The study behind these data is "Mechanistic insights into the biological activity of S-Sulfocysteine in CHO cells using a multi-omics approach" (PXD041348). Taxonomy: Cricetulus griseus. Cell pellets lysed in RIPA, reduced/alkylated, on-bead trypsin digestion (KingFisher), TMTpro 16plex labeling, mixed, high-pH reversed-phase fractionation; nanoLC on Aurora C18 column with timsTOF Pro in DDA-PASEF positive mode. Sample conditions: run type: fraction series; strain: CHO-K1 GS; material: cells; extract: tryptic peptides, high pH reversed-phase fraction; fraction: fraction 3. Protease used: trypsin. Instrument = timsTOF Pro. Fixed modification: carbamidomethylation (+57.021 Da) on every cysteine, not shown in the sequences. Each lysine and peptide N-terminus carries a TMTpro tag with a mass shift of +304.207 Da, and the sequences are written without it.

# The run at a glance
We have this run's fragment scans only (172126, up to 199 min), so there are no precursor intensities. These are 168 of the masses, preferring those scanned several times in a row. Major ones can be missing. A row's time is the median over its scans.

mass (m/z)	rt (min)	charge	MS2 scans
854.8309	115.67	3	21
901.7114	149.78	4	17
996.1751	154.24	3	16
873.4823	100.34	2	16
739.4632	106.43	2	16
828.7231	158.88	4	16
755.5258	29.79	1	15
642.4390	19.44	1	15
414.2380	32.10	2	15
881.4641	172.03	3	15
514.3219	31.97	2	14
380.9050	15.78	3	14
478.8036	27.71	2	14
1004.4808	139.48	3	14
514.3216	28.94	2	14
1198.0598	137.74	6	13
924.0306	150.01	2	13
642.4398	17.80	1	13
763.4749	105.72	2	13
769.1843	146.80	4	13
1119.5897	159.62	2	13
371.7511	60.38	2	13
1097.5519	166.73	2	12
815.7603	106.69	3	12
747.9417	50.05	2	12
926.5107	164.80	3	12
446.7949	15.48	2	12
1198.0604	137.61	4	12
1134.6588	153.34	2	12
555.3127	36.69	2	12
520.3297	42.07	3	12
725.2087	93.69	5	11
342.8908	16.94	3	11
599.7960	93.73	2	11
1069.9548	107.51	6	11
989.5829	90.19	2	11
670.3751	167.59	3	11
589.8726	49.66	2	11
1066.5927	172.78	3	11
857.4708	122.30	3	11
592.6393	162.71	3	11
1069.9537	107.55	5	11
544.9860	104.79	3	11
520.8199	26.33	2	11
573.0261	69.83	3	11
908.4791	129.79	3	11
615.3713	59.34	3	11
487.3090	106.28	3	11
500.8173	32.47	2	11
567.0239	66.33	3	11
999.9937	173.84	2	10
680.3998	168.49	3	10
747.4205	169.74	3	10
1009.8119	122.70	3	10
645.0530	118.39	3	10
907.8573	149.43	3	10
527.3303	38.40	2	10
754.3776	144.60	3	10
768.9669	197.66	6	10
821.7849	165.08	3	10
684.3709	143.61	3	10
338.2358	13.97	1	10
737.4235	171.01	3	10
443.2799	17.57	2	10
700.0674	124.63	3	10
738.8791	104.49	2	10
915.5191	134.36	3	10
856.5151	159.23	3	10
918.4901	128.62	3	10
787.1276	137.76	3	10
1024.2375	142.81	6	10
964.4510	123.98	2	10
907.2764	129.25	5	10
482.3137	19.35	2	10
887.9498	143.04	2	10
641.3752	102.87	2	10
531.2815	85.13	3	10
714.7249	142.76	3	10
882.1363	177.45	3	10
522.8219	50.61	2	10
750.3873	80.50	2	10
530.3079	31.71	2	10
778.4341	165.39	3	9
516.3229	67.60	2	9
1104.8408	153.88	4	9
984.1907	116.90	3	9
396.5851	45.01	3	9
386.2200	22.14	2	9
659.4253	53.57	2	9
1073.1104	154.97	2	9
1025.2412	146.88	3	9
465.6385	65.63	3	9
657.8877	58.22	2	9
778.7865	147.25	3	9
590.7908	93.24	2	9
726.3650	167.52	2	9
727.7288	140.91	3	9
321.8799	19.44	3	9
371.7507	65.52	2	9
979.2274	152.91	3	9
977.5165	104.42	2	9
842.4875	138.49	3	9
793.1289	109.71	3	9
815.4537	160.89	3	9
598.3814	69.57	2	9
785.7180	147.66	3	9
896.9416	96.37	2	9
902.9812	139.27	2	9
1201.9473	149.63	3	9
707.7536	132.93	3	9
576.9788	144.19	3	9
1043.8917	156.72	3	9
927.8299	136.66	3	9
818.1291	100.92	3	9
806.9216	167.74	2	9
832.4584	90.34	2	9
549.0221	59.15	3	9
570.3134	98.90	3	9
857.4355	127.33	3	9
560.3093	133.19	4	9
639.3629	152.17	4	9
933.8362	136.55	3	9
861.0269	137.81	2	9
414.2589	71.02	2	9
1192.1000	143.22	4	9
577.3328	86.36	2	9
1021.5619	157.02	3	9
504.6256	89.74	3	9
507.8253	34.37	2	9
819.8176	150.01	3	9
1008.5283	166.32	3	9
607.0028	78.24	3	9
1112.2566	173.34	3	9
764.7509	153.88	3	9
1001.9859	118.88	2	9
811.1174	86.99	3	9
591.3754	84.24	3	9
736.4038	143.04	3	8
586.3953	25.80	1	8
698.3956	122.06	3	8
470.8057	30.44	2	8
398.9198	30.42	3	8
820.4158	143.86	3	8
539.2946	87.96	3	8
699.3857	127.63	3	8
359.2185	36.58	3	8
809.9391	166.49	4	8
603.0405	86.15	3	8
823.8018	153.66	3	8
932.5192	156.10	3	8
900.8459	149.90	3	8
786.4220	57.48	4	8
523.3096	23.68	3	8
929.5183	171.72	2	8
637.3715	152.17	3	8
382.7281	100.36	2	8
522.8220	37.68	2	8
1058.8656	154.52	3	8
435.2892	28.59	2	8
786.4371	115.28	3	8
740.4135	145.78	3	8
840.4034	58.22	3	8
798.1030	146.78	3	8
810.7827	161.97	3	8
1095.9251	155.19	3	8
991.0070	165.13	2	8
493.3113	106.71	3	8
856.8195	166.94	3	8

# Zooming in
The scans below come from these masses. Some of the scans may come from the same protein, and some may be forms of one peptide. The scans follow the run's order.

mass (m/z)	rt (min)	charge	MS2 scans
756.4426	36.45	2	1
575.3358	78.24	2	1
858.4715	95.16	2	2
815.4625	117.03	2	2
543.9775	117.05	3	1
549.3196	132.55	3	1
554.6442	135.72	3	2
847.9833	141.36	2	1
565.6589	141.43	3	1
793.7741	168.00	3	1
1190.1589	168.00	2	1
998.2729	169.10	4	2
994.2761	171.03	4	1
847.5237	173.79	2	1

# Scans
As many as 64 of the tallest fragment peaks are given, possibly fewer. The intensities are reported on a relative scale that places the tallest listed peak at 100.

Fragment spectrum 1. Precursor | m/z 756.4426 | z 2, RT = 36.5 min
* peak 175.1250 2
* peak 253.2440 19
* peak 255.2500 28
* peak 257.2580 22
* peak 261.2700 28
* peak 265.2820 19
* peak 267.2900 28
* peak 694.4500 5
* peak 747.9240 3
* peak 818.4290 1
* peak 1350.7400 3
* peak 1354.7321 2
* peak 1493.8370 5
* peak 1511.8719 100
Explained peaks: no ion series assigned
Peptide candidates: no reliable match

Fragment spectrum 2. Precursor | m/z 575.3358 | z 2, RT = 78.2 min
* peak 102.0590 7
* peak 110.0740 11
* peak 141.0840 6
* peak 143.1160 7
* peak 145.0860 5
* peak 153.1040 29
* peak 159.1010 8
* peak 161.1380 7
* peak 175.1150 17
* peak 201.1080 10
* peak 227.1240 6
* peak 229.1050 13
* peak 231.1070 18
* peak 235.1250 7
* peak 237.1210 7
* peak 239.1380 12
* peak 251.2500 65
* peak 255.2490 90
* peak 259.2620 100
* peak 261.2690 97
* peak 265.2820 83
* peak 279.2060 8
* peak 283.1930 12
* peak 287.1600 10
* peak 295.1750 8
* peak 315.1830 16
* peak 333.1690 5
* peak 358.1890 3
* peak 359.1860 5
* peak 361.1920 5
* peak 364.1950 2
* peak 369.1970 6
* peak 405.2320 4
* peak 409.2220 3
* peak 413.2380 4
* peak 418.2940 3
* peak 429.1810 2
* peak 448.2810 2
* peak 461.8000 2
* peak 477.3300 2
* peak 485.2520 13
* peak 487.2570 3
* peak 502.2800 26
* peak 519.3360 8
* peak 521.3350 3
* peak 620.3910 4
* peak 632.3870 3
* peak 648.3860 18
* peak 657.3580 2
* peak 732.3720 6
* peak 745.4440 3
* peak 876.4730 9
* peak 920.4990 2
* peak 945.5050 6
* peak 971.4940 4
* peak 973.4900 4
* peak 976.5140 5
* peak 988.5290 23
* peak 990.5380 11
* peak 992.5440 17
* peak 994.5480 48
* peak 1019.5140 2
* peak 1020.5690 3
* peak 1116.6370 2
Explained peaks: 405.2320 is y3 +MVR | 502.2800 is y4 +P | 732.3720 is y6 +TE | 418.2940 is b1 +L | 519.3360 is b2 +T | 648.3860 is b3 +E | 745.4440 is b4 +P | 876.4730 is b5 +M | 485.2520 is y4-NH3 | 620.3910 is a3
Peptide candidates:
* LTEPMVR (90%)

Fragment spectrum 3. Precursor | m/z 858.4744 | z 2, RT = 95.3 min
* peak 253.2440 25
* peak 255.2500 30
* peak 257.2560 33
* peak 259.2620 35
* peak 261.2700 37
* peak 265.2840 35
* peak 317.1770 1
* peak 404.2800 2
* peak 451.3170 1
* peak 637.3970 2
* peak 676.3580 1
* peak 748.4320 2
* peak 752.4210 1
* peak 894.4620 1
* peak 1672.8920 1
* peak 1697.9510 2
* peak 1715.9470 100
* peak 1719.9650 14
Explained peaks: 451.3170 is y1 +K | 637.3970 is y2 +W | 752.4210 is y3 +D | 404.2800 is b1 +V | 1715.9470 is precursor
Peptide candidates:
* VTSGVSEDWK (90%)

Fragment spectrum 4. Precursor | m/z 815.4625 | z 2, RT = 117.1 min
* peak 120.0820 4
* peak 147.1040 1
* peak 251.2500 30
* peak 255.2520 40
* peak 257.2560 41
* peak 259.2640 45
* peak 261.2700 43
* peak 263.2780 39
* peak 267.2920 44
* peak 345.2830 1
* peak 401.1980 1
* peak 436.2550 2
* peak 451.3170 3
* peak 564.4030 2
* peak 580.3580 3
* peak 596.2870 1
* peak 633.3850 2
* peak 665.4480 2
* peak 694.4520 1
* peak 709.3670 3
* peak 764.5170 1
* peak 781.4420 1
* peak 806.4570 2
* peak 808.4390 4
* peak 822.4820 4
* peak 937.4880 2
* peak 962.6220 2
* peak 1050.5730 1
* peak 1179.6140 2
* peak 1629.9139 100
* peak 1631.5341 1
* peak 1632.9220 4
Explained peaks: 451.3170 is y1 +K | 580.3580 is y2 +E | 822.4820 is y4 +EI | 436.2550 is b1 +M | 596.2870 is b2 +C | 709.3670 is b3 +L | 808.4390 is b4 +V | 937.4880 is b5 +E | 1050.5730 is b6 +I | 1179.6140 is b7 +E | 806.4570 is precursor-H2O²⁺ | 1629.9139 is precursor
Peptide candidates:
* MCLVEIEK (90%)

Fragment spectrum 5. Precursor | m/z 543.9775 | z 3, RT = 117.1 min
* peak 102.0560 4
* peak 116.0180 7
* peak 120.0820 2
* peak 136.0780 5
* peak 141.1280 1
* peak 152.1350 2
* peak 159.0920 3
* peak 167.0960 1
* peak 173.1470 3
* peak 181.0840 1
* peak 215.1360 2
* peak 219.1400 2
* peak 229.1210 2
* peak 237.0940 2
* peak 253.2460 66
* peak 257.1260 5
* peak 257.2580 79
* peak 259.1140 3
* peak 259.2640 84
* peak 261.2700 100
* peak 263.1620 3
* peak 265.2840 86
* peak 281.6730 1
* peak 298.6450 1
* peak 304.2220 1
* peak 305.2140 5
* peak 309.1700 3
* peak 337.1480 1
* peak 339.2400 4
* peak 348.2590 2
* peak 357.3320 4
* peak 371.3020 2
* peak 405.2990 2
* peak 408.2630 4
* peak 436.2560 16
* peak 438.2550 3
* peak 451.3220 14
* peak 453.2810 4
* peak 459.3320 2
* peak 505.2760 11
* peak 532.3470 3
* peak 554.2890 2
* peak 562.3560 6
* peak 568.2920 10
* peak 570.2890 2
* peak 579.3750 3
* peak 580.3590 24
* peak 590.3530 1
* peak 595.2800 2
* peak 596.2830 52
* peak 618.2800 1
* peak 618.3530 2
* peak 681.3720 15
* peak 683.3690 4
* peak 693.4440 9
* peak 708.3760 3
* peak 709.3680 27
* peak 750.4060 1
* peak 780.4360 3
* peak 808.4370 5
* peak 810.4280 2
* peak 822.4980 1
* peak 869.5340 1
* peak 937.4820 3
Same neutral mass as scan 4, at another charge and at about the same time. Recurring here: scan 4's b1, b2, b3, b4, b5, y1, y2 and y4.
Explained peaks: 451.3220 is y1 +K | 580.3590 is y2 +E | 693.4440 is y3 +I | 822.4980 is y4 +E | 436.2560 is b1 +M | 596.2830 is b2 +C | 709.3680 is b3 +L | 808.4370 is b4 +V | 937.4820 is b5 +E | 562.3560 is y2-H2O | 408.2630 is a1 | 568.2920 is a2 | 681.3720 is a3 | 102.0560 is E immonium | 305.2140 is cleaved tag
Peptide candidates:
* MCLVEIEK (99%)

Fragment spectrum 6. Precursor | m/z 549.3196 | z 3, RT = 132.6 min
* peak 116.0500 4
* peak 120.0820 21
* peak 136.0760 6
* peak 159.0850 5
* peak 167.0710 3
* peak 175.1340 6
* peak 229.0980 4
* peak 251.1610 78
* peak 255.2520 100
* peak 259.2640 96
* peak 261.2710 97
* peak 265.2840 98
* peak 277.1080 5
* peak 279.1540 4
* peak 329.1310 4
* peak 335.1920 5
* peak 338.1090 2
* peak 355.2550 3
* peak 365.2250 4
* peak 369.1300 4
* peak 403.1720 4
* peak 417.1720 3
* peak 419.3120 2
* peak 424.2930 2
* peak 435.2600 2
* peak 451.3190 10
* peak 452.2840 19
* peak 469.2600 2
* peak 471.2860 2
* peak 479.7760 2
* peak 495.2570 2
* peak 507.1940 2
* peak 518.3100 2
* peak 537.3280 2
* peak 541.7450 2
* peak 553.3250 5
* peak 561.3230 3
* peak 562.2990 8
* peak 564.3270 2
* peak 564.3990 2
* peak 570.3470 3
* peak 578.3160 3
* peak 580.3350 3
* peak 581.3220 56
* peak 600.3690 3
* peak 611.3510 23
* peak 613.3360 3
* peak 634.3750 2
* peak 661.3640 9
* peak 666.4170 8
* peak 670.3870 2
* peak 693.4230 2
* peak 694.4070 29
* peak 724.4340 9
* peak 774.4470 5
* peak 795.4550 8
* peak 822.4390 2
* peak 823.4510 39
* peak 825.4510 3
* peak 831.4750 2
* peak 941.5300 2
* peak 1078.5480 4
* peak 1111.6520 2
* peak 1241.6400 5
Explained peaks: 451.3190 is y1 +K | 611.3510 is y2 +C | 724.4340 is y3 +L | 452.2840 is b1 +F | 581.3220 is b2 +E | 694.4070 is b3 +I | 823.4510 is b4 +E | 424.2930 is a1 | 553.3250 is a2 | 666.4170 is a3 | 795.4550 is a4 | 120.0820 is F immonium
Peptide candidates:
* FEIEVLCK (99%)

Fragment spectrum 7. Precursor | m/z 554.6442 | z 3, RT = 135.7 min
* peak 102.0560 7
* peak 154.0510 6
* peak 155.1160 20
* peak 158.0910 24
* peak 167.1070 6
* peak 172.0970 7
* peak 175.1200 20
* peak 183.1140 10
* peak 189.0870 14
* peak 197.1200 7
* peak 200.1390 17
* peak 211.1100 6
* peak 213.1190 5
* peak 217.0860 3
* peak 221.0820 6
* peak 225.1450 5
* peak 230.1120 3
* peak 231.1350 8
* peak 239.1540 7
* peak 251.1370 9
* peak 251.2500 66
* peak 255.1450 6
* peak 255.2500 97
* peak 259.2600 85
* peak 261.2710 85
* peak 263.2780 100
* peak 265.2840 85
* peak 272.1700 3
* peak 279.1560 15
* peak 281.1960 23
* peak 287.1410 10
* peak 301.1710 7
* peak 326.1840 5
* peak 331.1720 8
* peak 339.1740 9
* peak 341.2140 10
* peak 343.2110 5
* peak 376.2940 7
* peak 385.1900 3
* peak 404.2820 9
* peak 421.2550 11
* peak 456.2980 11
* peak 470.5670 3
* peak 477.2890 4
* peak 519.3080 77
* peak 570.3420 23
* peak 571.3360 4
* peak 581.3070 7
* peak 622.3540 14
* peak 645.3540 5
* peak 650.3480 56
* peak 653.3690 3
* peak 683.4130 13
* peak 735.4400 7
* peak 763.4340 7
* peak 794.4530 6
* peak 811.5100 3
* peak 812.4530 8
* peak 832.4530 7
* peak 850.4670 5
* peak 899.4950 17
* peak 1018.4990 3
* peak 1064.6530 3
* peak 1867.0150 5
Explained peaks: 175.1200 is y1 +R | 272.1700 is y2 +P | 343.2110 is y3 +A | 456.2980 is y4 +I | 570.3420 is y5 +N | 683.4130 is y6 +I | 812.4530 is y7 +E | 899.4950 is y8 +S | 404.2820 is b1 +V | 519.3080 is b2 +D | 650.3480 is b3 +M | 763.4340 is b4 +L | 850.4670 is b5 +S | 158.0910 is y1-NH3 | 255.1450 is y2-NH3 | 326.1840 is y3-NH3 | 794.4530 is y7-H2O | 832.4530 is b5-H2O | 376.2940 is a1 | 622.3540 is a3 | 735.4400 is a4 | 102.0560 is E immonium
Peptide candidates:
* VDMLSEINIAPR (99%)

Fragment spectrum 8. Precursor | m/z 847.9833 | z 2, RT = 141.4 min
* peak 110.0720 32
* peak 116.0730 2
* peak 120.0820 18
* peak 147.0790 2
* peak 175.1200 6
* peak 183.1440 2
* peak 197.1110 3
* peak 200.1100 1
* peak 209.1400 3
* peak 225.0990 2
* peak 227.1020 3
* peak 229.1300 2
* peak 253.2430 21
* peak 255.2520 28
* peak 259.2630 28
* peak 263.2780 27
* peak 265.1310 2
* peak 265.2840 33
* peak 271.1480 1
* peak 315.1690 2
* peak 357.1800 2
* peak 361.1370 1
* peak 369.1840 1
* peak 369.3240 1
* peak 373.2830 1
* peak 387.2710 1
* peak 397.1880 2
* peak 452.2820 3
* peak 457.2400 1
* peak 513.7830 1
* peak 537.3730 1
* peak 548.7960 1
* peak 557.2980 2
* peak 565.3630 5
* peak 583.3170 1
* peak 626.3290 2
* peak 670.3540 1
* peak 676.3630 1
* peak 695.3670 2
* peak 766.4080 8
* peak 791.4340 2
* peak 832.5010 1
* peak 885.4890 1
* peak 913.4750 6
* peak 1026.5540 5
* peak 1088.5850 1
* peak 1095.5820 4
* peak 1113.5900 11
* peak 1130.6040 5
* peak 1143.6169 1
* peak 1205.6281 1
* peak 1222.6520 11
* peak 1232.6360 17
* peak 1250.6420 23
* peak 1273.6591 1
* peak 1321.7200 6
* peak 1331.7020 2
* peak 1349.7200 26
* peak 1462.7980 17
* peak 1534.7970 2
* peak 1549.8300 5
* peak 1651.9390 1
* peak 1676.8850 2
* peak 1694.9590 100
Explained peaks: 175.1200 is y1 +R | 387.2710 is y3 +VL | 791.4340 is y7 | 1130.6040 is y10 +PEI | 452.2820 is b1 +F | 565.3630 is b2 +I | 1113.5900 is y10-NH3 | 557.2980 is y10-NH3²⁺ | 537.3730 is a2 | 1694.9590 is precursor | 120.0820 is F immonium
Peptide candidates:
* FIPEITTSDVLR (90%)

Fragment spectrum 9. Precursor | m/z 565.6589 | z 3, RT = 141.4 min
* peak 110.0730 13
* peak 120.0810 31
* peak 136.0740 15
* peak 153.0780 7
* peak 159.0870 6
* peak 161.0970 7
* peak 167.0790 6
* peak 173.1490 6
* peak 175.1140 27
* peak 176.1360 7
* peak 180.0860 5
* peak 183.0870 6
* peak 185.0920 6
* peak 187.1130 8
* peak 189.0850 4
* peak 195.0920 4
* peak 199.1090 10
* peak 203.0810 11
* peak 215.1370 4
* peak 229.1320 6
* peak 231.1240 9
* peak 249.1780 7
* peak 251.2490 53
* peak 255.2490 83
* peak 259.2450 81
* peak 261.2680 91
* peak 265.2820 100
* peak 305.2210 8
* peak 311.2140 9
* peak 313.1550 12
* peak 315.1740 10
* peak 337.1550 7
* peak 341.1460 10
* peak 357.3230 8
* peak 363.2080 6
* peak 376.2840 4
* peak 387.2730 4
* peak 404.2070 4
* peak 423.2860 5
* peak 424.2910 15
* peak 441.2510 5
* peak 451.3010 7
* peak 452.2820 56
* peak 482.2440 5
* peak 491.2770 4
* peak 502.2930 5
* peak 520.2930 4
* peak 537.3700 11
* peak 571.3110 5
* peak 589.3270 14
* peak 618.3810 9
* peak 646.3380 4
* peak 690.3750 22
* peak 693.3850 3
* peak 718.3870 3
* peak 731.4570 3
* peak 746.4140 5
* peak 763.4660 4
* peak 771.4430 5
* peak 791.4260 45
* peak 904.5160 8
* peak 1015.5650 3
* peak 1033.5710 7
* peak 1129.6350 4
The same neutral mass as scan 8, at another charge and at about the same time. Shared peaks include that scan's b1, y3 and y7.
Explained peaks: 387.2730 is y3 +VLR | 502.2930 is y4 +D | 589.3270 is y5 +S | 690.3750 is y6 +T | 791.4260 is y7 +T | 904.5160 is y8 +I | 1033.5710 is y9 +E | 452.2820 is b1 +F | 571.3110 is y5-H2O | 424.2910 is a1 | 537.3700 is a2 | 120.0810 is F immonium
Peptide candidates:
* FIPEITTSDVLR (99%)

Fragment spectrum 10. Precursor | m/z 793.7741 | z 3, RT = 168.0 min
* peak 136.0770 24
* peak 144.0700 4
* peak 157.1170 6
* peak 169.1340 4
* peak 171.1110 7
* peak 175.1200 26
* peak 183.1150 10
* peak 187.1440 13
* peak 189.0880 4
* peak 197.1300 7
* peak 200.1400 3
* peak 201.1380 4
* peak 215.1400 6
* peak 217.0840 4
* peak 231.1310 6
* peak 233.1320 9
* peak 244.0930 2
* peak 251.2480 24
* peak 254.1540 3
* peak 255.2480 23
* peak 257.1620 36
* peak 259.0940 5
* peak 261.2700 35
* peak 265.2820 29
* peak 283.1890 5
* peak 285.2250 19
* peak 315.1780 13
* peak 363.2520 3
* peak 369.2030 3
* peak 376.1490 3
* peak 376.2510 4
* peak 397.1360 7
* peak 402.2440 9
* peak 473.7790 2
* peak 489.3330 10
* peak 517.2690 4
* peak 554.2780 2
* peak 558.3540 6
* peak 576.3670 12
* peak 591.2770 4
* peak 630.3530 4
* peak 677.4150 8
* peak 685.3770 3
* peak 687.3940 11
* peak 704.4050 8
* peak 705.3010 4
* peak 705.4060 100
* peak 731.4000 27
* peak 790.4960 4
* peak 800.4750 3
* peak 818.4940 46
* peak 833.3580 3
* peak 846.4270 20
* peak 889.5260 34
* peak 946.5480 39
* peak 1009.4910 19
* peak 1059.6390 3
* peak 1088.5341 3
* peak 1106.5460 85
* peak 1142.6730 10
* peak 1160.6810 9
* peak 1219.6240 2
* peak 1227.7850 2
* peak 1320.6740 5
Explained peaks: 175.1200 is y1 +R | 402.2440 is y3 +QV | 517.2690 is y4 +D | 630.3530 is y5 +L | 731.4000 is y6 +T | 846.4270 is y7 +D | 1009.4910 is y8 +Y | 1106.5460 is y9 +P | 1219.6240 is y10 +L | 1320.6740 is y11 +T | 376.2510 is b1 +A | 489.3330 is b2 +L | 576.3670 is b3 +S | 705.4060 is b4 +E | 818.4940 is b5 +I | 889.5260 is b6 +A | 946.5480 is b7 +G | 1059.6390 is b8 +L | 1160.6810 is b9 +T | 257.1620 is y2-NH3 | 1088.5341 is y9-H2O | 558.3540 is b3-H2O | 687.3940 is b4-H2O | 800.4750 is b5-H2O | 1142.6730 is b9-H2O | 677.4150 is a4 | 790.4960 is a5 | 171.1110 is int GL | 187.1440 is int LT-CO | 215.1400 is int LT | 244.0930 is int DQ | 376.1490 is int PYD | 705.3010 is int PYDTLD | 136.0770 is Y immonium
Peptide candidates:
* ALSEIAGLTLPYDTLDQVR (99%)

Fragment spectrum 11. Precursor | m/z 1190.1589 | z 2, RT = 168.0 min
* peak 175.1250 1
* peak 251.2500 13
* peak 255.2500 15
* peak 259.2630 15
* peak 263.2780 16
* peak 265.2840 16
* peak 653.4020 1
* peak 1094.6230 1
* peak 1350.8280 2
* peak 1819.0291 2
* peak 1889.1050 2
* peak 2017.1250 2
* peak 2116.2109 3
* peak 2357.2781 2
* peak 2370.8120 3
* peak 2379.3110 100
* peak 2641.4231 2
Explained peaks: 2379.3110 is precursor
Peptide candidates:
* ALSEIAGLTLPYDTLDQVR (60%)

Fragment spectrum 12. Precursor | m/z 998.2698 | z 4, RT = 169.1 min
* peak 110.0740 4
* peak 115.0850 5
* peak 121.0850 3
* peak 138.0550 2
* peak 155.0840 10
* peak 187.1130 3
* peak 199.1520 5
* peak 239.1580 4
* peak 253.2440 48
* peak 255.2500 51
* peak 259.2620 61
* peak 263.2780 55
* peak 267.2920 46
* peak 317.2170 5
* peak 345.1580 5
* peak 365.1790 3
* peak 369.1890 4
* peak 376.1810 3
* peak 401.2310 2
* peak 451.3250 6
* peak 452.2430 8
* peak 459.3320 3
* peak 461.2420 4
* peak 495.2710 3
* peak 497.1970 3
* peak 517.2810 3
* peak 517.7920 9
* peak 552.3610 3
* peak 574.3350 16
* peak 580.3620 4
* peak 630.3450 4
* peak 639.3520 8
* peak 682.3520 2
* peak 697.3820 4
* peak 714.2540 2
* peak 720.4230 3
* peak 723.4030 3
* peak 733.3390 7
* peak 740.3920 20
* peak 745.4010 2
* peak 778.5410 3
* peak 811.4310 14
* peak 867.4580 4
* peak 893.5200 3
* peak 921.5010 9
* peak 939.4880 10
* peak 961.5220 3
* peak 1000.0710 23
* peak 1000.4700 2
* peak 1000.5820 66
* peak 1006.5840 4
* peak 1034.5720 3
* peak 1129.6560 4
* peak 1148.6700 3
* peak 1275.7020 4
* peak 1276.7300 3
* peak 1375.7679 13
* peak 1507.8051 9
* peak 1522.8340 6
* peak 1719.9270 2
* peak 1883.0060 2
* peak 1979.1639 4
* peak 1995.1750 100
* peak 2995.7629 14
Explained peaks: 451.3250 is y1 +K | 580.3620 is y2 +E | 740.3920 is y3 +C | 811.4310 is y4 +A | 939.4880 is y5 +Q | 1507.8051 is y11 | 720.4230 is b5 | 921.5010 is b7 +SN | 1034.5720 is b8 +L | 1276.7300 is b10 +IE | 1375.7679 is b11 +V | 1522.8340 is b12 +F | 461.2420 is y5-H2O²⁺ | 517.7920 is y6-H2O²⁺ | 697.3820 is y10-NH3²⁺ | 745.4010 is y11-H2O²⁺ | 1129.6560 is b9-H2O | 1719.9270 is b14-NH3 | 1006.5840 is a8
Peptide candidates:
* TATAASNLIEVFVDGQSVM(+15.99)VEPGTTVLQACEK (85%)
* TATAASNLIEVFVDGQSVMVEP(+15.99)GTTVLQACEK (5%)
Too few site-determining ions to place the modification firmly.

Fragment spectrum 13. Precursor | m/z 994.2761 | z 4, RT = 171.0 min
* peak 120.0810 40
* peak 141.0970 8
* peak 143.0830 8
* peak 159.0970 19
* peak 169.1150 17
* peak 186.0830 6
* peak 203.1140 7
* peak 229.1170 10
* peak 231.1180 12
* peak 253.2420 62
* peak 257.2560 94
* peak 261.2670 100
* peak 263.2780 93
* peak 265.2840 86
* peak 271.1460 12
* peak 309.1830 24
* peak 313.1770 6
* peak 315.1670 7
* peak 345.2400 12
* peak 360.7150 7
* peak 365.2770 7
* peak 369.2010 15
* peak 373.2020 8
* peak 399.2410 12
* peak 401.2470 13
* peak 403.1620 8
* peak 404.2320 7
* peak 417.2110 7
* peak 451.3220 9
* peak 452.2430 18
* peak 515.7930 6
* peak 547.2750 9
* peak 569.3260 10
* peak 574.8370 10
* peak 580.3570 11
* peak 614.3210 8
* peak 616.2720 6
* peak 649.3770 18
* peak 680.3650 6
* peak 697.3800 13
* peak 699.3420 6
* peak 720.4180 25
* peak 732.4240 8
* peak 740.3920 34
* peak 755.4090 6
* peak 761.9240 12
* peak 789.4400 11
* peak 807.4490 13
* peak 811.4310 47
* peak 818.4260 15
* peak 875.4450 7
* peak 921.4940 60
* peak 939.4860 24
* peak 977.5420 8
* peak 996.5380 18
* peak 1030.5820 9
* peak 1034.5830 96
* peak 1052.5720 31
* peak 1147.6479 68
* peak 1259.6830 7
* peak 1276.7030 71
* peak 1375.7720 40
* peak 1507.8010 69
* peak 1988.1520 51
Compared with scan 12, this peptide measures about 15.97 Da lighter. Recurring here: scan 12's b10, b11, y1, y2, y3, y4, y5 and y11.
Explained peaks: 451.3220 is y1 +K | 580.3570 is y2 +E | 740.3920 is y3 +C | 811.4310 is y4 +A | 939.4860 is y5 +Q | 1052.5720 is y6 +L | 1507.8010 is y11 | 649.3770 is b4 | 720.4180 is b5 +A | 807.4490 is b6 +S | 921.4940 is b7 +N | 1034.5830 is b8 +L | 1147.6479 is b9 +I | 1276.7030 is b10 +E | 1375.7720 is b11 +V | 789.4400 is b6-H2O | 1259.6830 is b10-NH3 | 229.1170 is int EV | 315.1670 is int SNL | 569.3260 is int PGTTVL | 120.0810 is F immonium
Peptide candidates:
* TATAASNLIEVFVDGQSVMVEPGTTVLQACEK (90%)

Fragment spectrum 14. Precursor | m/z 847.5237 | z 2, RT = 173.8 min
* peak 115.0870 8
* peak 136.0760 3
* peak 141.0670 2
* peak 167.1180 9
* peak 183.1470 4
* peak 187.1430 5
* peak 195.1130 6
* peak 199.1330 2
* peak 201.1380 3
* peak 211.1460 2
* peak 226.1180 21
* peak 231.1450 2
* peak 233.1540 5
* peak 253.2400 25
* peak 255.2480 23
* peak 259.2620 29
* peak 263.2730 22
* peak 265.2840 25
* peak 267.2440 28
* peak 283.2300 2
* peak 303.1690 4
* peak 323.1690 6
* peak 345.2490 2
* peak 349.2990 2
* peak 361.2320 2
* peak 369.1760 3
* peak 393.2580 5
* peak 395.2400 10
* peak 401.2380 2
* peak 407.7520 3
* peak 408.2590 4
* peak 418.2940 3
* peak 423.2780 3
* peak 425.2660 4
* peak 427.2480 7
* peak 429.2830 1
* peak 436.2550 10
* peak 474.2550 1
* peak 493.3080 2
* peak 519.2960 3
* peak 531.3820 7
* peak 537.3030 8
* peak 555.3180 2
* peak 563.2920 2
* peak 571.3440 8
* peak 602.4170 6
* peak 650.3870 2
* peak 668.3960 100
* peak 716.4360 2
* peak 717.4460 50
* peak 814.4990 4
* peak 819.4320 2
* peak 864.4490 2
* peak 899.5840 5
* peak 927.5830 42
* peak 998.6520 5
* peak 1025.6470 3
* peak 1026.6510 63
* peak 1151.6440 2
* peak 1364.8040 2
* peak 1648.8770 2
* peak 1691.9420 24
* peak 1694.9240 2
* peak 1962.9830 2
Explained peaks: 571.3440 is y5 | 668.3960 is y6 +P | 418.2940 is b1 +L | 531.3820 is b2 +L | 602.4170 is b3 +A | 717.4460 is b4 +D | 814.4990 is b5 +P | 927.5830 is b6 +L | 1026.6510 is b7 +V | 650.3870 is y6-H2O | 899.5840 is a6 | 998.6520 is a7 | 167.1180 is int PP-CO | 183.1470 is int PL-CO | 195.1130 is int PP | 211.1460 is int PL | 226.1180 is int PQ | 323.1690 is int PPQ | 436.2550 is int PPQL | 537.3030 is int PPQLT
Peptide candidates:
* LLADPLVPPQLTI (99%)

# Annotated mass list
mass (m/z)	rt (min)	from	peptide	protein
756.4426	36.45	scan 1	unassigned	-
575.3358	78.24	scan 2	LTEPMVR	Ndufs1
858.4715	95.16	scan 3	VTSGVSEDWK	Ndufs1
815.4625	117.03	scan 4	MCLVEIEK	Ndufs1
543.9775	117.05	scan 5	MCLVEIEK	Ndufs1
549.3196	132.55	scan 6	FEIEVLCK	CCR4-NOT transcription complex subunit 1 isoform 1 (A0A061I9G1)
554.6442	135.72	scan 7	VDMLSEINIAPR	CCR4-NOT transcription complex subunit 1 isoform 1 (A0A061I9G1)
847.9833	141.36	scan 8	FIPEITTSDVLR	L2hgdh
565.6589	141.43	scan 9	FIPEITTSDVLR	L2hgdh
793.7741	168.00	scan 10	ALSEIAGLTLPYDTLDQVR	Ndufs1
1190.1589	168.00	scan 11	ALSEIAGLTLPYDTLDQVR (uncertain)	Ndufs1, if the peptide is right
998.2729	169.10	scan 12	TATAASNLIEVFVDGQSVM(+15.99)VEPGTTVLQACEK (site uncertain)	Ndufs1
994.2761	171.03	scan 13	TATAASNLIEVFVDGQSVMVEPGTTVLQACEK	Ndufs1
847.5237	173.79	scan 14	LLADPLVPPQLTI	Ndufs1

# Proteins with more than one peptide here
- Scans 2, 3, 4, 5, 10, 12, 13 and 14: 6 peptides of NADH-ubiquinone oxidoreductase 75 kDa subunit, mitochondrial (Ndufs1, G3HDL7). These scans cover residues 24-55, 77-84, 302-308, 502-511, 625-643 and 679-691 of its 727 residues. Scan 11 may belong here too.
- Scans 6 and 7: 2 peptides of CCR4-NOT transcription complex subunit 1 isoform 1 (H671_3g9300, A0A061I9G1). These scans cover residues 1281-1288 and 2152-2163 of its 2423 residues.